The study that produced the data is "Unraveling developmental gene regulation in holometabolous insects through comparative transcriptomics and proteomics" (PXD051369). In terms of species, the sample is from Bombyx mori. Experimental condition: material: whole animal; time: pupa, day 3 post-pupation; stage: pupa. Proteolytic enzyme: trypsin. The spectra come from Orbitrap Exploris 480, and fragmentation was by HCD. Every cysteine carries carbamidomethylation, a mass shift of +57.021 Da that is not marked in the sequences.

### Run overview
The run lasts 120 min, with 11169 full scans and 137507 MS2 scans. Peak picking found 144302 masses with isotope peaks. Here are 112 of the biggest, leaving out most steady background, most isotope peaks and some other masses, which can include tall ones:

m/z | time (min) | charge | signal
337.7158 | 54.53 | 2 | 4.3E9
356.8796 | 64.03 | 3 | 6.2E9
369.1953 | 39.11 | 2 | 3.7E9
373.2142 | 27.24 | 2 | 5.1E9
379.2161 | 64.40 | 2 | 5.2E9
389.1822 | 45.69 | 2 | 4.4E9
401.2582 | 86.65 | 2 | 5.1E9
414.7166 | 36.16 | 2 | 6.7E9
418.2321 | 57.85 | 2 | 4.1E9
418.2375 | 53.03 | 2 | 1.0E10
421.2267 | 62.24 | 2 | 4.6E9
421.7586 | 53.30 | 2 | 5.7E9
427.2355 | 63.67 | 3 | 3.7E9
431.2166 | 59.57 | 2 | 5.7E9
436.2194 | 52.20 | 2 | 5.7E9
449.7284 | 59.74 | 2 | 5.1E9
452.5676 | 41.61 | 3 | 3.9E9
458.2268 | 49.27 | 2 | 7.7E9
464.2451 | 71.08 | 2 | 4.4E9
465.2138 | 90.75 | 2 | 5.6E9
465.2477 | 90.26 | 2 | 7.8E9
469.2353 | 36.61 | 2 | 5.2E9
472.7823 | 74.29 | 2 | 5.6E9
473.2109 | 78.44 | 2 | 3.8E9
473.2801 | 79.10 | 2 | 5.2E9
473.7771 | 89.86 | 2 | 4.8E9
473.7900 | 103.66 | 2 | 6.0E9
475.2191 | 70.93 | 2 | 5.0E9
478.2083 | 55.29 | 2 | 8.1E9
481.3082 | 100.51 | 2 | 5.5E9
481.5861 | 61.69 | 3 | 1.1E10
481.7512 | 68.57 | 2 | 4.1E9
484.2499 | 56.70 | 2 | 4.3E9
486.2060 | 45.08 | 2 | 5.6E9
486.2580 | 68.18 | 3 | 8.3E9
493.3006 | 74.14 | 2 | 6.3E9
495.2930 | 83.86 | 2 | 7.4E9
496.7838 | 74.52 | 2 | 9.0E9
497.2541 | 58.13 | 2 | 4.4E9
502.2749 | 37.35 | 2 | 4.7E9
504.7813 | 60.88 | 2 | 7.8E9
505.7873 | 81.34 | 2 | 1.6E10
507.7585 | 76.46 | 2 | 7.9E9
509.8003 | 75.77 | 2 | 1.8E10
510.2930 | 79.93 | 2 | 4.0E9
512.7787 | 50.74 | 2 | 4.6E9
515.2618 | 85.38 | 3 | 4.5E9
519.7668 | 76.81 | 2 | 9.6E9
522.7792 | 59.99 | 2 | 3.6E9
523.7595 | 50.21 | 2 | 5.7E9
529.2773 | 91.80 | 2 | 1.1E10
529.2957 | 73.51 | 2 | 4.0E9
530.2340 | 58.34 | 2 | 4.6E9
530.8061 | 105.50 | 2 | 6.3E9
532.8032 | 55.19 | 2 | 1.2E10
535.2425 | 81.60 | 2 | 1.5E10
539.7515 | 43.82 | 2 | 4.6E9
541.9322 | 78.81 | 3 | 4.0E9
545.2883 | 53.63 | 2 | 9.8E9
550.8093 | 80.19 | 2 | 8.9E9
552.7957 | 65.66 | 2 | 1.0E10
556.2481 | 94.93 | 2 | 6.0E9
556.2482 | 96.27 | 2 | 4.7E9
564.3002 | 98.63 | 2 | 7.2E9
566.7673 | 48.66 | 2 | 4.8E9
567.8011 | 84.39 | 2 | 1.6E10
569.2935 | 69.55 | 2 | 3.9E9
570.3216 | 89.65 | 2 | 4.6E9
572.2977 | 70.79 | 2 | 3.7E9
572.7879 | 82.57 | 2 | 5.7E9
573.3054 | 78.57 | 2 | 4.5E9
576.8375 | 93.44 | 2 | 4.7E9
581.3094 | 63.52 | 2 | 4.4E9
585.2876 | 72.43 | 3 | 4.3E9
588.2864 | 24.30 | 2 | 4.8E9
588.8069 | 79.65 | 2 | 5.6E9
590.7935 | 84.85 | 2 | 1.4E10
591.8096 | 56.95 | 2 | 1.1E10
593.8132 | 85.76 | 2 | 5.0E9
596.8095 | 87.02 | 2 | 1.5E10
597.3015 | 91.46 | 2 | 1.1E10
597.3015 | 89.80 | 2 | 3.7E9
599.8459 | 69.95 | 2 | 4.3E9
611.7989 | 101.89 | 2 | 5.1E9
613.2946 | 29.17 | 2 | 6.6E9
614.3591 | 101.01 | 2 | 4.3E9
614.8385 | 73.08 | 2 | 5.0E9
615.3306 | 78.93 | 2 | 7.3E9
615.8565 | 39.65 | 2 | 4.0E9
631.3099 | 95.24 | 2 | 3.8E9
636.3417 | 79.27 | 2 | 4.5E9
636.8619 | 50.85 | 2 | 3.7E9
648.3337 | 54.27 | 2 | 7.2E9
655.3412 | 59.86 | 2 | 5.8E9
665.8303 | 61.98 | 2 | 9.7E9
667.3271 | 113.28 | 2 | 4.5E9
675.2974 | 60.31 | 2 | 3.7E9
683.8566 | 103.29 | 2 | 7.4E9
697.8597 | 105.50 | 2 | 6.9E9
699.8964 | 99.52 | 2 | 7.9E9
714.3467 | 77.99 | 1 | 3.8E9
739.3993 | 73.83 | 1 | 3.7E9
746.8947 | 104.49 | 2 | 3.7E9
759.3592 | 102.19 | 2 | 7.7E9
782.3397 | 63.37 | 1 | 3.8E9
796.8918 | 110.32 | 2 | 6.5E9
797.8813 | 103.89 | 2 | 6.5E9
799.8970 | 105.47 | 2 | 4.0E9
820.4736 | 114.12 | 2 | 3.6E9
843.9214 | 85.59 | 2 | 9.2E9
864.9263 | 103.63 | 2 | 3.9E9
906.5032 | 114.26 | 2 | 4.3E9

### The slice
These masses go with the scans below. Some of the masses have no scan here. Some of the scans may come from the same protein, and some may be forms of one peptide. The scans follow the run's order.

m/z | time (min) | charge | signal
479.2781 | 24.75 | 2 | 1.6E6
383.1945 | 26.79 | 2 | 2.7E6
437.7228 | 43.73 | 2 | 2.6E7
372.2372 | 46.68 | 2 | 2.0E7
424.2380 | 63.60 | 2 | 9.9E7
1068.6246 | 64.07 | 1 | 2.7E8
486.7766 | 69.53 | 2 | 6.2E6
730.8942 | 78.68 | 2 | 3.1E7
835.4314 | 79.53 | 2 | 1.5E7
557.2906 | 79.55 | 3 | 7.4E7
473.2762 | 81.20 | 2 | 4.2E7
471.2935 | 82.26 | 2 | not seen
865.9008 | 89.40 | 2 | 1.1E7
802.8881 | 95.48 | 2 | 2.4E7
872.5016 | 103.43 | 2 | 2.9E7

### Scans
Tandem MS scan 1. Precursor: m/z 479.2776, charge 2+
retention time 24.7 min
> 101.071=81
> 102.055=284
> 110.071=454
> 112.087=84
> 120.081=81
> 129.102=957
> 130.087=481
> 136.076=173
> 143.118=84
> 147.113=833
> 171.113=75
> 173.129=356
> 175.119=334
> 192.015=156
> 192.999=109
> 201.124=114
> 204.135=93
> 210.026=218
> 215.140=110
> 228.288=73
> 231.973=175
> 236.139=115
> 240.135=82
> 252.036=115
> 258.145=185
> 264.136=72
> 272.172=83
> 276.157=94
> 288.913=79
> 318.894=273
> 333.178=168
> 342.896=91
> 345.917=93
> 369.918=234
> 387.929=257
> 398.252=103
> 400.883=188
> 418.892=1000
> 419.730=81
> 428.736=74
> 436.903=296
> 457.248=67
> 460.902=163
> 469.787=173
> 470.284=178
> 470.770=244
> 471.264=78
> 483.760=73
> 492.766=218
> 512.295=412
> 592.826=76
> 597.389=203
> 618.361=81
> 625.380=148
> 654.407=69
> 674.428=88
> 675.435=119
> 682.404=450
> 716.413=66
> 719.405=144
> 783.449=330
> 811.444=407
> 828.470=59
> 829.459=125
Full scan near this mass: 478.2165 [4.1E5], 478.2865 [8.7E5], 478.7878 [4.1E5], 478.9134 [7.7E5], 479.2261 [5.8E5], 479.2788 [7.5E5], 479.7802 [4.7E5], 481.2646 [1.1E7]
Possible identities:
- RLQNLGEK (firm, 98%)
Ions assigned: {"immonium Q": 101.071, "immonium E": 102.055, "immonium R-NH3": 112.087, "y1-H2O": 129.102, "y1-NH3": 130.087, "y1": 147.113, "y2-H2O": 258.145, "y2": 276.157, "y3": 333.178, "b3": 398.252, "precursor-NH3++": 470.770, "b4": 512.295, "b5": 625.380, "a6": 654.407, "b6": 682.404, "a7": 783.449, "b7": 811.444}

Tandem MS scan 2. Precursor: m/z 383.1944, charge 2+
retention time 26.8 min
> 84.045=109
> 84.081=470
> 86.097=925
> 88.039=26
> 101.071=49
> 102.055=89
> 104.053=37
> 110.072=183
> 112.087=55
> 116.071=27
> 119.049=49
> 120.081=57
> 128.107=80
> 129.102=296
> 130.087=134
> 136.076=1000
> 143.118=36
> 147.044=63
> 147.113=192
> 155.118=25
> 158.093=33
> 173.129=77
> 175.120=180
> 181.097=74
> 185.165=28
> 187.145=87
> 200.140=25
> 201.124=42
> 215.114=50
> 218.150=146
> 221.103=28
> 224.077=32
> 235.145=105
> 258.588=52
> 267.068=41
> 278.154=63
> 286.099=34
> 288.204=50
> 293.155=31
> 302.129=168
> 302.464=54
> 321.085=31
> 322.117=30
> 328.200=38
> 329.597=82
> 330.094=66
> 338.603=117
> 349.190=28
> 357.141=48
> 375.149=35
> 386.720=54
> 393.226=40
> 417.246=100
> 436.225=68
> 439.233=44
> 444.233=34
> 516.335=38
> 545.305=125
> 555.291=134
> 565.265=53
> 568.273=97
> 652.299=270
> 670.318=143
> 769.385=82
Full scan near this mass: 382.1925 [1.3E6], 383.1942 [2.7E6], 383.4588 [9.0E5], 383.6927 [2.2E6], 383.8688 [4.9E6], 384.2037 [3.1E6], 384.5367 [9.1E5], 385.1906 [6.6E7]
Possible identities:
- ISESAMK (firm, 99%)
Ions assigned: {"immonium E-H2O": 84.045, "immonium K-NH3": 84.081, "immonium L/I": 86.097, "immonium E": 102.055, "immonium M": 104.053, "y1-H2O": 129.102, "y1-NH3": 130.087, "y1": 147.113, "a2": 173.129, "b2": 201.124, "y2": 278.154, "y3": 349.190, "internal-SESA": 375.149, "y4": 436.225, "y5": 565.265, "y6": 652.299}

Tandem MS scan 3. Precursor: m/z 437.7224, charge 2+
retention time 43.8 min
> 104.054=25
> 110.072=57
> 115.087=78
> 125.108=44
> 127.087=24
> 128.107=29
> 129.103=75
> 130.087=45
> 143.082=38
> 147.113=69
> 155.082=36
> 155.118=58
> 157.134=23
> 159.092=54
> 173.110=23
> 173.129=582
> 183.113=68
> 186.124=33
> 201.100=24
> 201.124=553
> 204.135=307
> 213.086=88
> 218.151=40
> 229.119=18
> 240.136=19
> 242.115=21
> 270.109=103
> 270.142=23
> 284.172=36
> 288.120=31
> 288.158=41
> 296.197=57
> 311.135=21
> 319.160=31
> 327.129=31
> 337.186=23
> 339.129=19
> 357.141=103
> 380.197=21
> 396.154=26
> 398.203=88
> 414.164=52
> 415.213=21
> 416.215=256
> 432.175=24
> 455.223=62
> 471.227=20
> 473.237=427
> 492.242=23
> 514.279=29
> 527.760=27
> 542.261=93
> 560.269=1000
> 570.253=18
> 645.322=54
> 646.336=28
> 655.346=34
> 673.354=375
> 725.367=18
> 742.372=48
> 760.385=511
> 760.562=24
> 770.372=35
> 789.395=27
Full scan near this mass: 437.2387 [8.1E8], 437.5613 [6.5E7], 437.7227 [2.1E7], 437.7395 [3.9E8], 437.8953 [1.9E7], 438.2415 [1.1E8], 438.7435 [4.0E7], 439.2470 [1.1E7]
Possible identities: unknown
Seems to contain ions of: LSISGPDGK/2 at m/z 437.24, with y1 147.113, b2 201.124, y2 204.135, y3 319.160, y4 416.215, y5 473.237, y6 560.269, y7 673.354, y8 760.385

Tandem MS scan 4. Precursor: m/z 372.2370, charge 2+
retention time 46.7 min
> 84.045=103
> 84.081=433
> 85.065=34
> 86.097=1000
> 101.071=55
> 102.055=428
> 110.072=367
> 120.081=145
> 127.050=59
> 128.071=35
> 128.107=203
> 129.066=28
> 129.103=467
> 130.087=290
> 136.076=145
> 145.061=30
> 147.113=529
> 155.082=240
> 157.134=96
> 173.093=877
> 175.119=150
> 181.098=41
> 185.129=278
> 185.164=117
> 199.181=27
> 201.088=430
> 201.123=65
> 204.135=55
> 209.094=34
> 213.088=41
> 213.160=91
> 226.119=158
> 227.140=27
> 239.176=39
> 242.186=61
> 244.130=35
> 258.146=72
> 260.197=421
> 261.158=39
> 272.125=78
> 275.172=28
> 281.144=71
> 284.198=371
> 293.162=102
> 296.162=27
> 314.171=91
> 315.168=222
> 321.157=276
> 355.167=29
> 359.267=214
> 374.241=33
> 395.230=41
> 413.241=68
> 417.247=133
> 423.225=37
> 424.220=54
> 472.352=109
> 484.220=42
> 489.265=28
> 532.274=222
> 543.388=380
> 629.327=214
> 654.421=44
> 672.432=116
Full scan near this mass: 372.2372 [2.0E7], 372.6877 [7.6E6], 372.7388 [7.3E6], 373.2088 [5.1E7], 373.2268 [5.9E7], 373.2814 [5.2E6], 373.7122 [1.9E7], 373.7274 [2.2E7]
Possible identities:
- AEAIVIK (good, 95%)
Ions assigned: {"immonium E-H2O": 84.045, "immonium K-NH3": 84.081, "immonium L/I": 86.097, "immonium E": 102.055, "y1-H2O": 129.103, "y1-NH3": 130.087, "y1": 147.113, "internal-AI-CO": 157.134, "a2": 173.093, "internal-AI": 185.129, "internal-IV-CO": 185.164, "b2": 201.088, "internal-IV": 213.160, "y2-H2O": 242.186, "a3": 244.130, "y2": 260.197, "b3": 272.125, "internal-AIV": 284.198, "internal-EAI-H2O": 296.162, "internal-EAI": 314.171, "y3": 359.267, "internal-EAIV": 413.241, "y4": 472.352, "y5": 543.388, "y6-H2O": 654.421, "y6": 672.432}

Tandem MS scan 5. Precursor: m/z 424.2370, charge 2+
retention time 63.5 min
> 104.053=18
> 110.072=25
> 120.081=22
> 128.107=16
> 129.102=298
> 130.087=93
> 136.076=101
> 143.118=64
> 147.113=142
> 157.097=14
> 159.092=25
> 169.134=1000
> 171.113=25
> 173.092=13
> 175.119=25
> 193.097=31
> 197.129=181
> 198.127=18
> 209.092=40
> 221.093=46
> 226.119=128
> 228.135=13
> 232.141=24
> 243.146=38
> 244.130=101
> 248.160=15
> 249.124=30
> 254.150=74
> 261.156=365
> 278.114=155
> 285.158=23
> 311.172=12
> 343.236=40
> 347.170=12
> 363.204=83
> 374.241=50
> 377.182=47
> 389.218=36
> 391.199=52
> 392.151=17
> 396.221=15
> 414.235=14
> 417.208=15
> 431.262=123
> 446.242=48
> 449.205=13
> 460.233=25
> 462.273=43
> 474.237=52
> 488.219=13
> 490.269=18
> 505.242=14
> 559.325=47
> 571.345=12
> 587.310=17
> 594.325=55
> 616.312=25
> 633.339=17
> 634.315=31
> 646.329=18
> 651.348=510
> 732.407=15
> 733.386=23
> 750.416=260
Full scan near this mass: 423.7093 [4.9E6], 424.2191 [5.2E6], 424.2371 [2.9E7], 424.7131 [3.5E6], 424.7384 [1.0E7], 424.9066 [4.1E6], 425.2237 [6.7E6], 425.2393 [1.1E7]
Possible identities: no peptide assigned

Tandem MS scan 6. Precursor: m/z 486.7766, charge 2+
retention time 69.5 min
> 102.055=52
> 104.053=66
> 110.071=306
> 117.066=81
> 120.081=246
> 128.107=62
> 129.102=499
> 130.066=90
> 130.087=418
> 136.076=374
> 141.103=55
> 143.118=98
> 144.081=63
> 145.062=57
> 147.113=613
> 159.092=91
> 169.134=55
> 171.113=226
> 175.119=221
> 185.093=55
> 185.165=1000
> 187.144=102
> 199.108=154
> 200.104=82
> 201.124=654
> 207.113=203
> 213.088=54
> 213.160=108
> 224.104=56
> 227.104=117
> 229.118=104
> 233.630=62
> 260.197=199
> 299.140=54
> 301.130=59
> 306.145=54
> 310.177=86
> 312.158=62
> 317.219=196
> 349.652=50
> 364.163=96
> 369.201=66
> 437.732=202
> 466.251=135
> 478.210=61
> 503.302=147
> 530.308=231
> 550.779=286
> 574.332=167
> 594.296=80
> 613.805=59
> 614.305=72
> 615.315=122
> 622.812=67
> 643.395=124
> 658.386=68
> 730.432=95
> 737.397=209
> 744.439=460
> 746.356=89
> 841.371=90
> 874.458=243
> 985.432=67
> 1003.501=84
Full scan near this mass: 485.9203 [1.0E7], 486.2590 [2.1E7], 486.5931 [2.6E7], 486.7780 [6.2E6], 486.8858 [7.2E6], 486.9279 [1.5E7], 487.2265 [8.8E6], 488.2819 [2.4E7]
Possible identities:
- DITLNQLR (firm, 98%)
Ions assigned: {"y1": 175.119, "a2": 201.124, "b2": 229.118, "b3-H2O": 312.158, "y4": 530.308, "y5": 643.395, "y6": 744.439}
Another precursor seems to contribute: VIGSPEHYAWGIK/3 at m/z 486.26, with y1 147.113, b2 213.160, y2 260.197, y3 317.219, y4 503.302, y6 737.397, y7 874.458, y8 1003.501

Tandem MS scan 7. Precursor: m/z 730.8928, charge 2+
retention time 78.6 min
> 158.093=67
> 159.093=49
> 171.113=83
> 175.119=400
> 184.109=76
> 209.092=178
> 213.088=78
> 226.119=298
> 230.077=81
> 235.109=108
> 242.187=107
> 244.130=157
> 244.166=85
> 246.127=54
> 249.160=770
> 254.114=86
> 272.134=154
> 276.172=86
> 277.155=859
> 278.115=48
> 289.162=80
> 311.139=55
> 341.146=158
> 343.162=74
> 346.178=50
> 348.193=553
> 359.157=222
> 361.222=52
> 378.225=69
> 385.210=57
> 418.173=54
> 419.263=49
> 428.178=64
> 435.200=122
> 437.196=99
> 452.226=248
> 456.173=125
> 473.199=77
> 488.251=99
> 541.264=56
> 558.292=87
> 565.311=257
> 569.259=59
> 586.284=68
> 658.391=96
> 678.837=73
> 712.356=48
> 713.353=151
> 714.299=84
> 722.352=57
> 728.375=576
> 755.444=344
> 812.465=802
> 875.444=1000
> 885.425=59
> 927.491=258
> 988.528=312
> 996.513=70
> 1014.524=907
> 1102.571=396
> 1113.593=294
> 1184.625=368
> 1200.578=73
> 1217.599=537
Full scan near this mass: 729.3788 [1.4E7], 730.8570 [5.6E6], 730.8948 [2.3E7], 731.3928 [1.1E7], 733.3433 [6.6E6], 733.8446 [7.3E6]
Possible identities:
- LYAVSDGPPSLSVR (firm, 99%)
Ions assigned: {"y1-NH3": 158.093, "internal-AV": 171.113, "y1": 175.119, "internal-YA": 235.109, "a2": 249.160, "b2": 277.155, "b3": 348.193, "internal-VSDG": 359.157, "y3": 361.222, "y7++": 378.225, "internal-PSLS": 385.210, "y6": 658.391, "y7": 755.444, "y8": 812.465, "y9": 927.491, "y10-H2O": 996.513, "y10": 1014.524, "y11": 1113.593, "y12": 1184.625}

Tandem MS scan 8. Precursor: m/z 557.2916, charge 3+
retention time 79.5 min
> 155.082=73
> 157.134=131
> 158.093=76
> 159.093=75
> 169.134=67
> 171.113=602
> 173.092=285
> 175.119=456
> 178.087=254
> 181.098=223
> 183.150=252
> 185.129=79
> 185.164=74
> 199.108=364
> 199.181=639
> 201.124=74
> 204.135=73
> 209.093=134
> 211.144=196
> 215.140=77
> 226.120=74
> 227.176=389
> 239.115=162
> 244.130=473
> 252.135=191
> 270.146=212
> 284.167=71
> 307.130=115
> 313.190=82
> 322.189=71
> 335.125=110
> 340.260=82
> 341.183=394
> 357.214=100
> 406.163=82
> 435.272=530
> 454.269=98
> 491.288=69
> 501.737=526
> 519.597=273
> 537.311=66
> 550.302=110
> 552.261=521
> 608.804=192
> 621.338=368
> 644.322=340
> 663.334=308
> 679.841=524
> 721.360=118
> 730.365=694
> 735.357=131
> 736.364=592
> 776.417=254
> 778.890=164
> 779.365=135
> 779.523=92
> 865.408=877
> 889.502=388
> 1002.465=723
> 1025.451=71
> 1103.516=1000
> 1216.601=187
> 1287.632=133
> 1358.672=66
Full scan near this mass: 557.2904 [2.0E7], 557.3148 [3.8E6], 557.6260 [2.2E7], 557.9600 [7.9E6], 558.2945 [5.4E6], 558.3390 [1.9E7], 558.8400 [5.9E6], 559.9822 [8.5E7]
Possible identities:
- IPTAAITHEDADLFR (firm, 99%)
Ions assigned: {"internal-TA-H2O": 155.082, "internal-AI-CO": 157.134, "y1-NH3": 158.093, "internal-PT-CO": 171.113, "internal-TA": 173.092, "y1": 175.119, "internal-PT-H2O": 181.098, "a2": 183.150, "internal-AI": 185.129, "internal-PT": 199.108, "b2": 211.144, "internal-IT": 215.140, "internal-TAA-H2O": 226.120, "internal-TH": 239.115, "internal-TAA": 244.130, "internal-PTA-H2O": 252.135, "internal-PTA": 270.146, "y2": 322.189, "internal-PTAA": 341.183, "internal-TAAI": 357.214, "y3": 435.272, "b5": 454.269, "y8++": 501.737, "y14+++": 519.597, "y4": 550.302, "y9++": 552.261, "y10++": 608.804, "y5": 621.338, "y11++": 644.322, "y12++": 679.841, "y13-H2O++": 721.360, "y13++": 730.365, "y6": 736.364, "y14++": 778.890, "y7": 865.408, "y8": 1002.465, "y9": 1103.516, "y10": 1216.601, "y11": 1287.632, "y12": 1358.672}

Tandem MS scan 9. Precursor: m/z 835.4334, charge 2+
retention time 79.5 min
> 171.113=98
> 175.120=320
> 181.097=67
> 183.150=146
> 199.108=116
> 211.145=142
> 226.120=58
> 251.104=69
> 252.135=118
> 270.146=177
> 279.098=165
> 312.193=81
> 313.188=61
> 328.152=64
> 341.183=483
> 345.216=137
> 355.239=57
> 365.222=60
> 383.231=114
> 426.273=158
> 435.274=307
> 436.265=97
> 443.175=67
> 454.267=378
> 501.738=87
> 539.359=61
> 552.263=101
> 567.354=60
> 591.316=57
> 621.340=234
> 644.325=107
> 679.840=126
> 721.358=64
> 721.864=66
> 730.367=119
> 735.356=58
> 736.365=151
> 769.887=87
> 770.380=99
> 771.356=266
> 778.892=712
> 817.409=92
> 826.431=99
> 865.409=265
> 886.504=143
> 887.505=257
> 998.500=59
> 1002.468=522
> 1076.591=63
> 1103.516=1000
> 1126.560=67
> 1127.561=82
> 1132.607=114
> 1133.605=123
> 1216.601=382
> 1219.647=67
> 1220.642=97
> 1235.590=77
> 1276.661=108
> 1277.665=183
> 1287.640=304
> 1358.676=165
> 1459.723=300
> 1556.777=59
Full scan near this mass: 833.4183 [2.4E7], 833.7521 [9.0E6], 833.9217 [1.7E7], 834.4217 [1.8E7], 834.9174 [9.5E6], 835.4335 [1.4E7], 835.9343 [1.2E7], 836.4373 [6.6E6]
Same neutral mass as scan 8, at another charge and at about the same time. Shared peaks include that scan's y9++, y10, y11, y11++, y12, y12++, y13++ and y14++.
Possible identities:
- IPTAAITHEDADLFR (firm, 99%)
Ions assigned: {"internal-PT-CO": 171.113, "y1": 175.120, "internal-PT-H2O": 181.097, "a2": 183.150, "internal-PT": 199.108, "b2": 211.145, "internal-PTA-H2O": 252.135, "internal-PTA": 270.146, "b3": 312.193, "internal-PTAA": 341.183, "b4-H2O": 365.222, "b4": 383.231, "a5": 426.273, "y3": 435.274, "b5": 454.267, "y8++": 501.738, "a6": 539.359, "y9++": 552.263, "b6": 567.354, "y5": 621.340, "y11++": 644.325, "y12++": 679.840, "y13-H2O++": 721.358, "y13-H2O++ isotope": 721.864, "y13++": 730.367, "y6": 736.365, "y14-H2O++": 769.887, "y14-NH3++": 770.380, "y14++": 778.892, "precursor-H2O++": 826.431, "y7": 865.409, "y8": 1002.468, "y9": 1103.516, "y10": 1216.601, "b12": 1235.590, "y11": 1287.640, "y12": 1358.676, "y13": 1459.723, "y14": 1556.777}

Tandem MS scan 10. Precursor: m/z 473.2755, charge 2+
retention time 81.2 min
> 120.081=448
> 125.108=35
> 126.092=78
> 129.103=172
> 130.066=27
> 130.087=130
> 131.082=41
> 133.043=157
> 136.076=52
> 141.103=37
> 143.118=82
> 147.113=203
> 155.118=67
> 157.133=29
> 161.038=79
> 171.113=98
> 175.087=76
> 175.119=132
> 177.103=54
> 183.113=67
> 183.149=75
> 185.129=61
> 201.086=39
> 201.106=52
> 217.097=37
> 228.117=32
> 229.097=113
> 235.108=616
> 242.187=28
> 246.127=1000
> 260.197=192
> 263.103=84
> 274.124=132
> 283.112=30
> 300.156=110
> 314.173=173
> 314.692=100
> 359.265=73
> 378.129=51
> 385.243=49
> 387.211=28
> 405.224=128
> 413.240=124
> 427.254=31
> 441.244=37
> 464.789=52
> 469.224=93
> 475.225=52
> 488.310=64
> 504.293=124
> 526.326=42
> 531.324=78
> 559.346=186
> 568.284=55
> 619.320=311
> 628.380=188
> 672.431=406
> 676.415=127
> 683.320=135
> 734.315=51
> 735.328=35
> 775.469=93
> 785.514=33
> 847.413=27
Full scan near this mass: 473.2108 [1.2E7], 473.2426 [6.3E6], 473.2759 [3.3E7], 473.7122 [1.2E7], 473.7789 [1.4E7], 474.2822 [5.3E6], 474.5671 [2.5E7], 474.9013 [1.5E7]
Possible identities:
- CIIAEVLK (firm, 99%)
Ions assigned: {"y1-H2O": 129.103, "y1-NH3": 130.087, "a1": 133.043, "y1": 147.113, "y2-H2O": 242.187, "a2": 246.127, "y2": 260.197, "b2": 274.124, "internal-AEV": 300.156, "internal-IAE": 314.173, "y3": 359.265, "b3": 387.211, "internal-IAEV": 413.240, "internal-IIAE": 427.254, "y4": 488.310, "y5": 559.346, "y6": 672.431, "y7": 785.514}

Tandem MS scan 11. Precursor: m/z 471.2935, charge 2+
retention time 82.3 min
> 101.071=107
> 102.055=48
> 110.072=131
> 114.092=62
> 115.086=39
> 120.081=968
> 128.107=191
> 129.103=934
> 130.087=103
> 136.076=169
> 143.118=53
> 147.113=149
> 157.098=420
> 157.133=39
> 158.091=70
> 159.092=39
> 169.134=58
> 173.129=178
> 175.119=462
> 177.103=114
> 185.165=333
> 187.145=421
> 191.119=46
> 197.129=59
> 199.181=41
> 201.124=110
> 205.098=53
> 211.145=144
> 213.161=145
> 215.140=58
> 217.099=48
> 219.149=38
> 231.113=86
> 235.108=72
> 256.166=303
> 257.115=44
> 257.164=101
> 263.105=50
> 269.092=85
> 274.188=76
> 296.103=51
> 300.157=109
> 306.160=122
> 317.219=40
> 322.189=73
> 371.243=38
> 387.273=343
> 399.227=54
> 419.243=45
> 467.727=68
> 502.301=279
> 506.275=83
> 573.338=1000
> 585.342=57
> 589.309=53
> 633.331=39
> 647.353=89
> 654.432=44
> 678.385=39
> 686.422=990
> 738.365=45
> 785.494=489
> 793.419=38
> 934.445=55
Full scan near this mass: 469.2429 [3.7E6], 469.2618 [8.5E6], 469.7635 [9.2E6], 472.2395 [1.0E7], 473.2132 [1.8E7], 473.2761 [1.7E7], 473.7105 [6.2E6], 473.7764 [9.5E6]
Possible identities:
- GVVLADIVR (firm, 99%)
Ions assigned: {"a2": 129.103, "b2": 157.098, "y1-NH3": 158.091, "y1": 175.119, "internal-VL-CO": 185.165, "internal-VL": 213.161, "b3": 256.166, "y2-NH3": 257.164, "y2": 274.188, "internal-LAD": 300.157, "y3": 387.273, "internal-VLAD": 399.227, "y4": 502.301, "y5": 573.338, "y6": 686.422, "y7": 785.494}

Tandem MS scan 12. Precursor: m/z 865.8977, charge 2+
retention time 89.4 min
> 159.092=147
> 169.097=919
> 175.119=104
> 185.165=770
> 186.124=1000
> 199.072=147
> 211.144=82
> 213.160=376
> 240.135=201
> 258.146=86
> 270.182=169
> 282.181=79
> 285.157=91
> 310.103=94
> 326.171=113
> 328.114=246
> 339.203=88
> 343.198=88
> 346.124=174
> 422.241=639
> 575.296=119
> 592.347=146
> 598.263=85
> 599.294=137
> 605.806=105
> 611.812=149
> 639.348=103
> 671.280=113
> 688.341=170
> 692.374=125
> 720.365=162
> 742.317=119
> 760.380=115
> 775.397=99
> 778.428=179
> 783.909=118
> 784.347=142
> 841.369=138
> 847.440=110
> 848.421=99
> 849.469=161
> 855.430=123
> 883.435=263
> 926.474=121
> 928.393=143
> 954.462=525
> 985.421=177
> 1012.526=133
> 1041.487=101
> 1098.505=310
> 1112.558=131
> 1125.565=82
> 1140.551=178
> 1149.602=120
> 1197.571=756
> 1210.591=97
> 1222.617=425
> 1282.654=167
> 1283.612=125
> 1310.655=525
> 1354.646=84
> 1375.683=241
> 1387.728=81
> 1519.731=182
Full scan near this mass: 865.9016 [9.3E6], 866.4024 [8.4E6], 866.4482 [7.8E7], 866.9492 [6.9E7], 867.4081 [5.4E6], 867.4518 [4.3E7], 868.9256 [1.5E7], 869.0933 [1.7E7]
Possible identities:
- ESEYPGSDMTLFVQK (tentative, 55%)
Ions assigned: {"b2-H2O": 199.072, "y2-NH3": 258.146, "b3-H2O": 328.114, "b3": 346.124, "y11++": 611.812, "y7-NH3": 849.469, "y10": 1125.565, "y11": 1222.617}

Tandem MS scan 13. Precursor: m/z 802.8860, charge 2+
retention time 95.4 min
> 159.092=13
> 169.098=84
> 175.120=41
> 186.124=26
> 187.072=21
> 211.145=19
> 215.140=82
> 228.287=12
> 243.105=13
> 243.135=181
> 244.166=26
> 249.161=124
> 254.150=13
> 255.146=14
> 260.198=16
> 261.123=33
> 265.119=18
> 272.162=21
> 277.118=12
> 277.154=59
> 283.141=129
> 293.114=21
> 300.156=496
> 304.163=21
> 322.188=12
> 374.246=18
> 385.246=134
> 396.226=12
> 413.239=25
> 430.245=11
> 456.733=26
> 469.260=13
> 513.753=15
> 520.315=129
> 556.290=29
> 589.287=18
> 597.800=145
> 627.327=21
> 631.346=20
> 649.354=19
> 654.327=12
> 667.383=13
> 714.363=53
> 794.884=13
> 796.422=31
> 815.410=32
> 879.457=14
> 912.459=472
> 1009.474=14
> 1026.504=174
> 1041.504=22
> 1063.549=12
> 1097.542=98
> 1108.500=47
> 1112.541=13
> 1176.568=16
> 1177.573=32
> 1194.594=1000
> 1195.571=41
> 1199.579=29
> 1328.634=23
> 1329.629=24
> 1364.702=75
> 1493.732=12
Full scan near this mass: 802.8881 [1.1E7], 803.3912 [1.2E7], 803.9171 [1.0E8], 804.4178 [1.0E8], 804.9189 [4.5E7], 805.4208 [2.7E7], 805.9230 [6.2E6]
Possible identities:
- IYESANMFEPYLK (good, 90%)
Ions assigned: {"a2": 249.161, "y2": 260.198, "b2": 277.154, "y4": 520.315, "y5-H2O": 631.346, "y5": 649.354, "y6": 796.422, "y8": 1041.504, "y9": 1112.541, "y10": 1199.579}

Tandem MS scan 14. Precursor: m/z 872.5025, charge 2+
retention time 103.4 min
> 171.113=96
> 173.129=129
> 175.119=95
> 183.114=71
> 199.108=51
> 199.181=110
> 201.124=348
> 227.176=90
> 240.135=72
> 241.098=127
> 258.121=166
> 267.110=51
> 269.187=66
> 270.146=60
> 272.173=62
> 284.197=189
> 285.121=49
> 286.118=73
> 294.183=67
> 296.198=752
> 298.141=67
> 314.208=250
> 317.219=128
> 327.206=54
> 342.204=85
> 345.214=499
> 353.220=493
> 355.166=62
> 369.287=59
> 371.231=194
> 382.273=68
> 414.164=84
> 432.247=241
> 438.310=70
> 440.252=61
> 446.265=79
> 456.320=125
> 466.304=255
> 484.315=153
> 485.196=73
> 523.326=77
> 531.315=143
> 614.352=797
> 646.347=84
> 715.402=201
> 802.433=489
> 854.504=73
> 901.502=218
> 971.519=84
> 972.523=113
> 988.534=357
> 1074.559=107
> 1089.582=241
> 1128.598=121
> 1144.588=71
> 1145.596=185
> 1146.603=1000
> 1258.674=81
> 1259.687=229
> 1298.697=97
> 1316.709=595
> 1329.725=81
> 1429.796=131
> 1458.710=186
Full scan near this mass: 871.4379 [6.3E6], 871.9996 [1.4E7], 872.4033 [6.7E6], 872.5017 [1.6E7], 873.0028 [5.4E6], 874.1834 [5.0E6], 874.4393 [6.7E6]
Possible identities:
- ISILGLGTSVSTPAEGIK selected as M+1 (firm, 99%)
Ions assigned: {"internal-LG": 171.113, "a2": 173.129, "b2-H2O": 183.114, "internal-TP": 199.108, "internal-IL-CO": 199.181, "b2": 201.124, "internal-IL": 227.176, "internal-TPA": 270.146, "internal-ILG": 284.197, "b3-H2O": 296.198, "internal-PAE": 298.141, "b3": 314.208, "y3": 317.219, "internal-SILG": 371.231, "y4": 446.265, "a5": 456.320, "b5-H2O": 466.304, "b5": 484.315, "y6": 614.352, "y7": 715.402, "y8": 802.433, "y9": 901.502, "y10": 988.534, "y11": 1089.582, "y12-H2O": 1128.598, "y12": 1146.603, "y13": 1259.687, "y14-H2O": 1298.697, "y14": 1316.709, "y15": 1429.796}

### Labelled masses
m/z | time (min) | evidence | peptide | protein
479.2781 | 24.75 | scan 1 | RLQNLGEK | Carboxypeptidase Q (A0A8R2ARH5)
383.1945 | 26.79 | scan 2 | ISESAMK | bmgstu2
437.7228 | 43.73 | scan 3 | unknown | -
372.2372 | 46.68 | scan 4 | AEAIVIK | Carboxypeptidase Q (A0A8R2ARH5)
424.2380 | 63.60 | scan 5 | unknown | -
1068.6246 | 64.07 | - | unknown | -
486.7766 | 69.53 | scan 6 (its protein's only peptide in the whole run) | DITLNQLR | NADPH:adrenodoxin oxidoreductase, mitochondrial (A0A8R2R2P5) (rests on one peptide)
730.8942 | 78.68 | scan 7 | LYAVSDGPPSLSVR | bmgstu2
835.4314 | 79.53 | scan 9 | IPTAAITHEDADLFR | Carboxypeptidase Q (A0A8R2ARH5)
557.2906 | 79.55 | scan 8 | IPTAAITHEDADLFR | Carboxypeptidase Q (A0A8R2ARH5)
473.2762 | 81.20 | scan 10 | CIIAEVLK | Carboxypeptidase Q (A0A8R2ARH5)
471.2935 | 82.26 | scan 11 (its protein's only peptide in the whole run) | GVVLADIVR | FAS1 domain-containing protein (A0A8R2HNX1) (rests on one peptide)
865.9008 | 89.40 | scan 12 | ESEYPGSDMTLFVQK (uncertain) | Carboxypeptidase Q (A0A8R2ARH5), if the peptide is right
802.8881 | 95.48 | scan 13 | IYESANMFEPYLK | Carboxypeptidase Q (A0A8R2ARH5)
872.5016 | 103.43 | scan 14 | ISILGLGTSVSTPAEGIK selected as M+1 | Carboxypeptidase Q (A0A8R2ARH5)

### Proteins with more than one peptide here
- Scans 1, 4, 8, 9, 10, 13 and 14: 6 peptides of Carboxypeptidase Q (A0A8R2ARH5). These scans cover residues 114-126, 128-152, 228-250 and 381-388 of its 469 residues. Scan 12 may belong here too.
- Scans 2 and 7: 2 peptides of Glutathione S-transferase (bmgstu2, A9XI30). These scans cover residues 5-18 and 200-206 of its 233 residues.